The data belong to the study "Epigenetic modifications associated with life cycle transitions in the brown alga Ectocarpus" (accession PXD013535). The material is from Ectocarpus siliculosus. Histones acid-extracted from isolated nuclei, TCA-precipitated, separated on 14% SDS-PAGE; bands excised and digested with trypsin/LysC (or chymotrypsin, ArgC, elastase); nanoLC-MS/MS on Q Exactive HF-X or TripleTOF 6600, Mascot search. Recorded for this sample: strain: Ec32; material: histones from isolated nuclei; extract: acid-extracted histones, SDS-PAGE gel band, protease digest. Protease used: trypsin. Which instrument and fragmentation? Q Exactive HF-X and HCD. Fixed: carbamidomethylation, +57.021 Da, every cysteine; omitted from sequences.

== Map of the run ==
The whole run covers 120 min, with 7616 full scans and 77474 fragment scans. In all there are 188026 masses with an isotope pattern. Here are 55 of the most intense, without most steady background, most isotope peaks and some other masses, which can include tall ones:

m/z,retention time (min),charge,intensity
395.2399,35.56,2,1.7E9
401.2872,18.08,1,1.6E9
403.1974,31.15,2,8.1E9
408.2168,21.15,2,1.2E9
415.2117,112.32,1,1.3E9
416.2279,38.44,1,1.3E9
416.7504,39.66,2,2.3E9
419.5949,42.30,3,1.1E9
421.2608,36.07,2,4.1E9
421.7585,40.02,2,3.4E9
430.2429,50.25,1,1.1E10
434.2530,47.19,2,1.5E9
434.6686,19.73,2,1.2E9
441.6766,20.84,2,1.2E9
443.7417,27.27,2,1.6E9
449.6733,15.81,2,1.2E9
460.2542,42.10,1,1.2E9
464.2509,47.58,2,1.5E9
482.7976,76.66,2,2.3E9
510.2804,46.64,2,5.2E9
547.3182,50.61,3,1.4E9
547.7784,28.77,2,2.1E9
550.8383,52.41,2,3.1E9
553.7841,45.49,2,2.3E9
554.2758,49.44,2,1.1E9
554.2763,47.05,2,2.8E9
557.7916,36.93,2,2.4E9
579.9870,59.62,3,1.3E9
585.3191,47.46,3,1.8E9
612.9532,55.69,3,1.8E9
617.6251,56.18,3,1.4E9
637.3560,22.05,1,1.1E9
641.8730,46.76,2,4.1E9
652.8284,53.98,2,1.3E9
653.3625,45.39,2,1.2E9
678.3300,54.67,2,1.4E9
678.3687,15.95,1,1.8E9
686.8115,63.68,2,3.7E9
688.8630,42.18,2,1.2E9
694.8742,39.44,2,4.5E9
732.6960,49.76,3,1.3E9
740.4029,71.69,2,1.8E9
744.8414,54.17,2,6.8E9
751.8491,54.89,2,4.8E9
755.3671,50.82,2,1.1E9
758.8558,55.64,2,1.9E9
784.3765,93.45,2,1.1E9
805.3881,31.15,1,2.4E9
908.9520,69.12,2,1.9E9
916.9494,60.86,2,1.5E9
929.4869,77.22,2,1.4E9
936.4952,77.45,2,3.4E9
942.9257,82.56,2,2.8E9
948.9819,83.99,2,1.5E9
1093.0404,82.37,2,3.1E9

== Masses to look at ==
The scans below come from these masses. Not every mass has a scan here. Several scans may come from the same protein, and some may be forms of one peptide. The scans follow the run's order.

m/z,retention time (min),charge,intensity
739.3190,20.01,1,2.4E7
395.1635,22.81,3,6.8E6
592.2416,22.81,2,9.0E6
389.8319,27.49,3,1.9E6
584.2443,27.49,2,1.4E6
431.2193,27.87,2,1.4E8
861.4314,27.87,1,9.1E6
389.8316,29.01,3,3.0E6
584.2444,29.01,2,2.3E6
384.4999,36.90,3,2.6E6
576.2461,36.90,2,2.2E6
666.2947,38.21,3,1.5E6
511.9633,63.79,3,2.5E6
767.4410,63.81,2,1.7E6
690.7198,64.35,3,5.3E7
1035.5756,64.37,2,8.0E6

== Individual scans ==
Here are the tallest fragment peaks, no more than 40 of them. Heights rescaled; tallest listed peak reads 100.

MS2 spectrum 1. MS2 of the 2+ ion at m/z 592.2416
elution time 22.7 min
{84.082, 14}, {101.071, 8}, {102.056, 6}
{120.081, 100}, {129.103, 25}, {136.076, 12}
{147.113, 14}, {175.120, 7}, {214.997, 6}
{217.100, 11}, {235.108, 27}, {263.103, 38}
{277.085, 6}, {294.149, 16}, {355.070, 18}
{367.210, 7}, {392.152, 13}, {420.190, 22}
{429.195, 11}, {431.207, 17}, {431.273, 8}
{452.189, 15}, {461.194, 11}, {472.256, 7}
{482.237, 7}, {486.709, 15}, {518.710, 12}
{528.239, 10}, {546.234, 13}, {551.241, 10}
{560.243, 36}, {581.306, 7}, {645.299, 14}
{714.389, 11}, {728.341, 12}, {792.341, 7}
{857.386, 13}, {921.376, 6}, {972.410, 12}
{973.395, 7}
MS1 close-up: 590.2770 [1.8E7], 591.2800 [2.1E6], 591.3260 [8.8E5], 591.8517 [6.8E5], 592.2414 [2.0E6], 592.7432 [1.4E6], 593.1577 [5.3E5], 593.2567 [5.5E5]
Candidate sequences: {"FDEM[Oxidation]VDHM[Oxidation]K": "confident, 99%"}
Peak annotations:
- y1+, 147.11
- y2+, 294.15
- y3+, 431.21
- y4+, 546.23
- y5+, 645.30
- y6+, 792.34
- y7+, 921.38
- y7++, 461.19
- y8++, 518.71
- b2+, 263.10
- y1-H2O+, 129.10
- y3-CH4SO+, 367.21
- y4-CH4SO+, 482.24
- y5-CH4SO+, 581.31
- y6-CH4SO+, 728.34
- y7-CH4SO+, 857.39
- y7-CH4SO++, 429.20
- y7-H2O++, 452.19
- y8-CH4SO+, 972.41
- y8-CH4SO++, 486.71
- a2+, 235.11
- prec-CH4SO++, 560.24
- int. EM[Oxidation], 277.09
- imm(K-NH3), 84.08
- imm(E), 102.06
- imm(F), 120.08

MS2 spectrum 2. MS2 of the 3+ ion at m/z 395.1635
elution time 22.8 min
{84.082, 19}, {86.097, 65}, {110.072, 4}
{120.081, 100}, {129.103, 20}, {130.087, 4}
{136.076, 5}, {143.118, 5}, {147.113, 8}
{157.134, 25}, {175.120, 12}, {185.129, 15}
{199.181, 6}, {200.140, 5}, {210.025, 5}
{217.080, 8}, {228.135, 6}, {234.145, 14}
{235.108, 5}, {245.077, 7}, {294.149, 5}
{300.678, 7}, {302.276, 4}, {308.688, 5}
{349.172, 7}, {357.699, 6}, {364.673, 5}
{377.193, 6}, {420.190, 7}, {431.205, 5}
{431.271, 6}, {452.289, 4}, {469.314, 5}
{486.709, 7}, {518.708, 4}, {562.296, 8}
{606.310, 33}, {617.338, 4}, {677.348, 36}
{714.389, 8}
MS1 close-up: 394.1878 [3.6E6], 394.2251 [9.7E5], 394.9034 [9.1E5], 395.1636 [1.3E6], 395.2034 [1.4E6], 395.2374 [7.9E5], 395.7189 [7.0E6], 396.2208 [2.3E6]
Same neutral mass as scan 1, at another charge and at about the same time. The peaks in common include that scan's y1+, y2+, y3+ and y8++.
Candidate sequences: {"FDEM[Oxidation]VDHM[Oxidation]K": "confident, 99%"}
Peak annotations:
- y1+, 147.11
- y2+, 294.15
- y3+, 431.21
- y8++, 518.71
- y1-H2O+, 129.10
- y1-NH3+, 130.09
- y8-CH4SO++, 486.71
- a2+, 235.11
- imm(K-NH3), 84.08
- imm(H), 110.07
- imm(F), 120.08
Likely interfering peptide: KLNLPADQRK (3+, m/z 394.90): y3+ 431.27, b4+ 469.31, y5+ 617.34, y6+ 714.39

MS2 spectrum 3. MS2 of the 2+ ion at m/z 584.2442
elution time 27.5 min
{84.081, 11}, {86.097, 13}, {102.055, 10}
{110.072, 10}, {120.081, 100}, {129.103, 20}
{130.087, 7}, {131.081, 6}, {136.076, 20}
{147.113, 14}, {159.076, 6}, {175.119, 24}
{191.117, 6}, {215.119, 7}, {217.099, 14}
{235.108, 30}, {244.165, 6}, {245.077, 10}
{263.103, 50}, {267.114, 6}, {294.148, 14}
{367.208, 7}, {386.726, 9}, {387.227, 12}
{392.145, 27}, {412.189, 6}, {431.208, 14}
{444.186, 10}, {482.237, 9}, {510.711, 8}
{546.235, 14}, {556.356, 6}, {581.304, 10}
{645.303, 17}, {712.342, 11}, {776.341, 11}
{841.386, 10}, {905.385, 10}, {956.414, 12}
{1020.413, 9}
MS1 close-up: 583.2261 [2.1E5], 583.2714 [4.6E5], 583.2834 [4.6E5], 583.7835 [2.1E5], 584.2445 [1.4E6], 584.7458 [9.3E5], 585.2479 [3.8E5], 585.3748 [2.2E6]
Against scan 1, the neutral mass is about 15.99 Da lighter. The peaks in common include scan 1's b2+, y1+, y2+, y3+, y4+ and y5+. Shifted by that mass, divided by the ion's charge: scan 1's y6+ to 776.34, y7+ to 905.39, y8++ to 510.71.
Candidate sequences: {"FDEMVDHM[Oxidation]K": "confident, 99%"}
Peak annotations:
- y1+, 147.11
- y2+, 294.15
- y3+, 431.21
- y4+, 546.24
- y5+, 645.30
- y6+, 776.34
- y7+, 905.39
- y8+, 1020.41
- y8++, 510.71
- b2+, 263.10
- b3+, 392.15
- y1-H2O+, 129.10
- y1-NH3+, 130.09
- y3-CH4SO+, 367.21
- y4-CH4SO+, 482.24
- y5-CH4SO+, 581.30
- y6-CH4SO+, 712.34
- y7-CH4SO+, 841.39
- y8-CH4SO+, 956.41
- a2+, 235.11
- int. DE, 245.08
- imm(K-NH3), 84.08
- imm(E), 102.06
- imm(H), 110.07
- imm(F), 120.08

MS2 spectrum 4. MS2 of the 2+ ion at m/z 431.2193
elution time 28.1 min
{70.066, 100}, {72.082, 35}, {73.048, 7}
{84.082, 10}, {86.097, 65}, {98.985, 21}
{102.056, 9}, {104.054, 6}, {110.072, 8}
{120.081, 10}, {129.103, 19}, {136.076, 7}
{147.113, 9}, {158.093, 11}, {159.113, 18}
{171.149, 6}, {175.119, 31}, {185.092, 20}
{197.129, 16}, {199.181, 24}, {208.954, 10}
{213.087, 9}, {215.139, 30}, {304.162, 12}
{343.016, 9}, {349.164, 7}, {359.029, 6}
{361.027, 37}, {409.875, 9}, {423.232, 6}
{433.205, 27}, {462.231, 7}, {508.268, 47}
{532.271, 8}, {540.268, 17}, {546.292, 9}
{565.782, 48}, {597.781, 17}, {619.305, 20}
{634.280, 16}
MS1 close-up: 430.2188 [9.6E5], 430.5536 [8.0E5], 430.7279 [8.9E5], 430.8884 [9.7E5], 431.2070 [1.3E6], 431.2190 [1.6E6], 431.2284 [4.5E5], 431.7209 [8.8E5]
Candidate sequences: {"ELSVEER": "confident, 98%"}
Peak annotations:
- y1+, 175.12
- y2+, 304.16
- y3+, 433.21
- y4+, 532.27
- y5+, 619.31
- y1-NH3+, 158.09
- b5-H2O+, 540.27
- a1+, 102.06
- a2+, 215.14
- imm(V), 72.08
- imm(L/I), 86.10

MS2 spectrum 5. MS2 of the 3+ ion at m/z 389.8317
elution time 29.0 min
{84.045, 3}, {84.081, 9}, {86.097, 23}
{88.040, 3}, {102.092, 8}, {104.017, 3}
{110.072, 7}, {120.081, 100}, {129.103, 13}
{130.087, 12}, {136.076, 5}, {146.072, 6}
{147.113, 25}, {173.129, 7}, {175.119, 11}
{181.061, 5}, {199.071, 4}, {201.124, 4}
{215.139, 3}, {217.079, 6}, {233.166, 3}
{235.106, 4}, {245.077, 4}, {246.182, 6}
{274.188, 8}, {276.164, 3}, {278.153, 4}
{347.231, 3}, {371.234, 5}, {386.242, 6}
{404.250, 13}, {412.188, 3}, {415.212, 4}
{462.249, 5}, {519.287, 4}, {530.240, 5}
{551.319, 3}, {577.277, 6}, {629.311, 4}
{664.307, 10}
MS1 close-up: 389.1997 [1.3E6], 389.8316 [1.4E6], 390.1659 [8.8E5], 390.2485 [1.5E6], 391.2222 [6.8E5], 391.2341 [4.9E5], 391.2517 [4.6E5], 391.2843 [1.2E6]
Relative to scan 1, the neutral mass is about 16.00 Da lighter. Shared peaks include scan 1's y1+. Moved by the same mass: scan 1's y2+ to 278.15, y3+ to 415.21, y4+ to 530.24, y5+ to 629.31.
Candidate sequences: {"FDEM[Oxidation]VDHMK": "confident, 99%"}
Peak annotations:
- y1+, 147.11
- y2+, 278.15
- y3+, 415.21
- y4+, 530.24
- y5+, 629.31
- y1-H2O+, 129.10
- y1-NH3+, 130.09
- a2+, 235.11
- int. DE, 245.08
- imm(E-H2O), 84.05
- imm(K-NH3), 84.08
- imm(D), 88.04
- imm(H), 110.07
- imm(F), 120.08

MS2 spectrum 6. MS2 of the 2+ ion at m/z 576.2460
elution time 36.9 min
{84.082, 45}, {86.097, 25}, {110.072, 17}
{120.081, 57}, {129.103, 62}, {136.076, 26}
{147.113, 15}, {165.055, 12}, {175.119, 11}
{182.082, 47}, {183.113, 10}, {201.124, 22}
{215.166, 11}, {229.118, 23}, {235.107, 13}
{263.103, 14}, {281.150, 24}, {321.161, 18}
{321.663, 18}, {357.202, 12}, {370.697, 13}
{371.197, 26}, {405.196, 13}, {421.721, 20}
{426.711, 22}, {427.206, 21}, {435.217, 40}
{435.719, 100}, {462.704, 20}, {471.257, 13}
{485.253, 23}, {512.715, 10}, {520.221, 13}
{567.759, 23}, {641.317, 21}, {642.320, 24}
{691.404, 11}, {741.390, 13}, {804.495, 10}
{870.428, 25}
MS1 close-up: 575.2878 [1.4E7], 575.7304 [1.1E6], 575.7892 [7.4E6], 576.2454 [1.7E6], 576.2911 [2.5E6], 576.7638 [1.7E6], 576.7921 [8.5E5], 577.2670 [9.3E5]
Candidate sequences: {"FDEMVDHMK": "fairly confident, 90%"}
Peak annotations:
- y1+, 147.11
- b2+, 263.10
- y1-H2O+, 129.10
- a2+, 235.11
- imm(K-NH3), 84.08
- imm(H), 110.07
- imm(F), 120.08

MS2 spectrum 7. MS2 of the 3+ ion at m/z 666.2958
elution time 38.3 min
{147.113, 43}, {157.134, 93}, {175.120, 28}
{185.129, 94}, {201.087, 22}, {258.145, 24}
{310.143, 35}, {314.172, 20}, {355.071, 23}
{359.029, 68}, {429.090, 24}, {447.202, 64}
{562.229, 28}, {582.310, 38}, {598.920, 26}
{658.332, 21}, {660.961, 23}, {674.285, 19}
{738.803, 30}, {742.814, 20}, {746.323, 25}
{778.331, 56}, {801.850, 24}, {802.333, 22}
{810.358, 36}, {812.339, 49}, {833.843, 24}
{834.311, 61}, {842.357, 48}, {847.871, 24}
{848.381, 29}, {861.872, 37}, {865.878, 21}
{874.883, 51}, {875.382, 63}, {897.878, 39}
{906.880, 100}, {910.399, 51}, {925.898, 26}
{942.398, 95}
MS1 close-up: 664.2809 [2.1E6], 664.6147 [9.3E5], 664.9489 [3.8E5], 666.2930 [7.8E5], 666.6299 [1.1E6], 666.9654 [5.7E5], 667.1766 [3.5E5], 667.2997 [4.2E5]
Candidate sequences: {"LAEQAERFDEM[Oxidation]VDHM[Dioxidation]K": "fairly confident, 90%"}
Peak annotations:
- y1+, 147.11
- y2+, 310.14
- y3+, 447.20
- y4+, 562.23
- y11++, 742.81
- y12++, 778.33
- y13++, 842.36
- y14++, 906.88
- y15++, 942.40
- b2+, 185.13
- b3+, 314.17
- y13-CH4SO++, 810.36
- y13-NH3++, 833.84
- y14-CH4SO++, 874.88
- y14-H2O++, 897.88
- y15-CH4SO++, 910.40
- a2+, 157.13
- int. AE, 201.09
- y14-CH4SO++ isotope, 875.38

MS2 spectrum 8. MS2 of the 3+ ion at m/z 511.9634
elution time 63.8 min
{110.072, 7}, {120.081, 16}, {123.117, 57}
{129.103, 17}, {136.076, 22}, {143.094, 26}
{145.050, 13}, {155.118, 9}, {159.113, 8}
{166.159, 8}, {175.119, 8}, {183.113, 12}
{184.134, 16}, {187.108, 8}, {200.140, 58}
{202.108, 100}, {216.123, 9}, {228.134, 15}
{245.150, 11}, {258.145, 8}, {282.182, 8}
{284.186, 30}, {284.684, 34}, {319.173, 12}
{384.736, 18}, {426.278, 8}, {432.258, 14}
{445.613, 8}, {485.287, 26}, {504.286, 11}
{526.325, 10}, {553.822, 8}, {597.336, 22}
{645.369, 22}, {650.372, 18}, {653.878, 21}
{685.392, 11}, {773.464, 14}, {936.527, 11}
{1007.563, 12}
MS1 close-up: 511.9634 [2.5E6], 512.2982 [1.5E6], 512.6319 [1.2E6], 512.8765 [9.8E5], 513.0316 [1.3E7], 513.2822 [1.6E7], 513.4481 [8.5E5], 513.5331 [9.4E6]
Candidate sequences: {"NLLSVAYKNVIGSR": "confident, 99%"}
Peak annotations:
- y1+, 175.12
- y3+, 319.17
- y4+, 432.26
- y6+, 645.37
- y7+, 773.46
- y8+, 936.53
- y9+, 1007.56
- y9++, 504.29
- y10++, 553.82
- y11++, 597.34
- y12++, 653.88
- b2+, 228.13
- a2+, 200.14
- int. SVA, 258.15
- imm(Y), 136.08

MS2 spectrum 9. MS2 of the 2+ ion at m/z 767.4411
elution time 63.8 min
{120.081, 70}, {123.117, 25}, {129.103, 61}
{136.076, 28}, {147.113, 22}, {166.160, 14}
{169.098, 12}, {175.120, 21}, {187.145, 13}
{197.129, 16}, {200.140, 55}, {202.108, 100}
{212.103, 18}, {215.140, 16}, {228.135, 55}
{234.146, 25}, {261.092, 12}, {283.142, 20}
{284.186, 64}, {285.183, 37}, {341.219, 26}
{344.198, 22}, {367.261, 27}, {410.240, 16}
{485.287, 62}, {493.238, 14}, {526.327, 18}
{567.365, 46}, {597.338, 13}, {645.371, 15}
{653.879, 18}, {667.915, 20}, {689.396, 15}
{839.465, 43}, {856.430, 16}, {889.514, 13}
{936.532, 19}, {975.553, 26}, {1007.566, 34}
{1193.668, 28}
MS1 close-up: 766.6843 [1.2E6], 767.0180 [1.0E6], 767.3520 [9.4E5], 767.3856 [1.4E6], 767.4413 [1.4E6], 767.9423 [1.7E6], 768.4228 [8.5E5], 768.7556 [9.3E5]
The same neutral mass as scan 8, at another charge and at about the same time. Shared peaks include scan 8's b2+, y1+, y6+, y8+, y9+, y11++ and y12++.
Candidate sequences: {"NLLSVAYKNVIGSR": "fairly confident, 90%"}
Peak annotations:
- y1+, 175.12
- y6+, 645.37
- y8+, 936.53
- y9+, 1007.57
- y11+, 1193.67
- y11++, 597.34
- y12++, 653.88
- b2+, 228.14
- b3+, 341.22
- b8+, 889.51
- b4-H2O+, 410.24
- a2+, 200.14
- imm(Y), 136.08

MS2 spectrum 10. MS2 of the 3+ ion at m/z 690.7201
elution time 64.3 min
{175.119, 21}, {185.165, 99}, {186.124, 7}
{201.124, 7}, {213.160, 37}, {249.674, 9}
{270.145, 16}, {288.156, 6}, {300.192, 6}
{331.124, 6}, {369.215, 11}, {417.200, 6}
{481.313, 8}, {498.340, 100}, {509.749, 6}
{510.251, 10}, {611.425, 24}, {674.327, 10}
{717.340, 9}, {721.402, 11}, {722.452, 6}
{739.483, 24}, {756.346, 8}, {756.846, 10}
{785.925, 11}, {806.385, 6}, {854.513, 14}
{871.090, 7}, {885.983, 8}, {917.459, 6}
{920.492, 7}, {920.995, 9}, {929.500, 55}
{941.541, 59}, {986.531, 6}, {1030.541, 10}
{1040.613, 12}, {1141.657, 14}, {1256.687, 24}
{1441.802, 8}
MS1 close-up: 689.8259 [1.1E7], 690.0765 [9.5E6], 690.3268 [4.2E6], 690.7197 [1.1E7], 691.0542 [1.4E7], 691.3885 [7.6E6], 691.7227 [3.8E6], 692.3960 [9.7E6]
Candidate sequences: {"VISSIEGKDTVSDQLPLIR": "confident, 99%"}
Peak annotations:
- y1+, 175.12
- y4+, 498.34
- y4++, 249.67
- y5+, 611.43
- y6+, 739.48
- y7+, 854.51
- y8+, 941.54
- y9+, 1040.61
- y10+, 1141.66
- y11+, 1256.69
- y13+, 1441.80
- y13++, 721.40
- y14++, 785.93
- y16++, 885.98
- b2+, 213.16
- b3+, 300.19
- b9+, 929.50
- b10+, 1030.54
- y4-NH3+, 481.31
- y6-NH3+, 722.45
- y17-H2O++, 920.49
- y17-NH3++, 921.00
- b4-H2O+, 369.22
- a2+, 185.17
- int. GK, 186.12
- int. IS, 201.12
- int. ISS-H2O, 270.15
- int. ISS, 288.16
- int. SDQ, 331.12
- int. SSIE, 417.20

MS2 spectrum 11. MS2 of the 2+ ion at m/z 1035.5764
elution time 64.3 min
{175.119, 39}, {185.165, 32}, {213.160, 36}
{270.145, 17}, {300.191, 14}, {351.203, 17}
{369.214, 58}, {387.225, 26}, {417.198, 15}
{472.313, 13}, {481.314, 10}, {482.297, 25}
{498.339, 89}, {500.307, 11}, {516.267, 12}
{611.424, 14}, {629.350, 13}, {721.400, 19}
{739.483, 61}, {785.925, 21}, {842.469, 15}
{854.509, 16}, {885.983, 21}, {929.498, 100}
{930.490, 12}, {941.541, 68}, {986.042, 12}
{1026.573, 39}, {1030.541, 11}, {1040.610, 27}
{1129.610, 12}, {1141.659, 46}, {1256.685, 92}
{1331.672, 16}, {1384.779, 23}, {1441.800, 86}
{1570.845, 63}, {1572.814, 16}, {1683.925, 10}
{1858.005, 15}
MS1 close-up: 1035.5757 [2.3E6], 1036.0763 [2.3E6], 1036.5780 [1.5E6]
Same neutral mass as scan 10, in a different charge state and at about the same time. Shared peaks include that scan's y8+, y9+, y10+, y11+, y13+, y13++, y14++ and y16++.
Candidate sequences: {"VISSIEGKDTVSDQLPLIR": "confident, 99%"}
Peak annotations:
- y1+, 175.12
- y4+, 498.34
- y5+, 611.42
- y6+, 739.48
- y7+, 854.51
- y8+, 941.54
- y9+, 1040.61
- y10+, 1141.66
- y11+, 1256.69
- y12+, 1384.78
- y13+, 1441.80
- y13++, 721.40
- y14+, 1570.85
- y14++, 785.93
- y15+, 1683.93
- y15++, 842.47
- y16++, 885.98
- y17+, 1858.01
- y18++, 986.04
- b2+, 213.16
- b3+, 300.19
- b4+, 387.23
- b5+, 500.31
- b6+, 629.35
- b9+, 929.50
- b10+, 1030.54
- b11+, 1129.61
- b13+, 1331.67
- b15+, 1572.81
- y4-NH3+, 481.31
- b4-H2O+, 369.21
- b5-H2O+, 482.30
- a2+, 185.17
- a5+, 472.31
- prec-H2O++, 1026.57
- int. SSIE, 417.20

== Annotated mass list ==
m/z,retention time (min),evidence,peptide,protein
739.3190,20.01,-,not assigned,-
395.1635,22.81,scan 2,FDEM[Oxidation]VDHM[Oxidation]K,14-3-3-like protein (D7FN58)
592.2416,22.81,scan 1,FDEM[Oxidation]VDHM[Oxidation]K,14-3-3-like protein (D7FN58)
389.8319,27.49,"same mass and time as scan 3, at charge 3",FDEMVDHM[Oxidation]K,14-3-3-like protein (D7FN58)
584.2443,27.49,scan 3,FDEMVDHM[Oxidation]K,14-3-3-like protein (D7FN58)
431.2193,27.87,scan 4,ELSVEER,14-3-3-like protein (D7FN58)
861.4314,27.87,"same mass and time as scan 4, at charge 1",ELSVEER,14-3-3-like protein (D7FN58)
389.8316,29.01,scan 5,FDEM[Oxidation]VDHMK,14-3-3-like protein (D7FN58)
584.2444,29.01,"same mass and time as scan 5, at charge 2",FDEM[Oxidation]VDHMK,14-3-3-like protein (D7FN58)
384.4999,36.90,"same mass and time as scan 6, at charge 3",FDEMVDHMK,14-3-3-like protein (D7FN58)
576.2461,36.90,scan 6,FDEMVDHMK,14-3-3-like protein (D7FN58)
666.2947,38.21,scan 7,LAEQAERFDEM[Oxidation]VDHM[Dioxidation]K,14-3-3-like protein (D7FN58)
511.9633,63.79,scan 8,NLLSVAYKNVIGSR,14-3-3-like protein (D7FN58)
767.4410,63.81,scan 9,NLLSVAYKNVIGSR,14-3-3-like protein (D7FN58)
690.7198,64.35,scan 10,VISSIEGKDTVSDQLPLIR,14-3-3-like protein (D7FN58)
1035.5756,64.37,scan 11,VISSIEGKDTVSDQLPLIR,14-3-3-like protein (D7FN58)

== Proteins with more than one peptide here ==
- Scans 1, 2, 3, 4, 5, 6, 7, 8, 9, 10 and 11: 5 peptides of 14-3-3-like protein (1433:1, D7FN58). These scans cover residues 13-28, 36-56 and 62-80 of its 250 residues.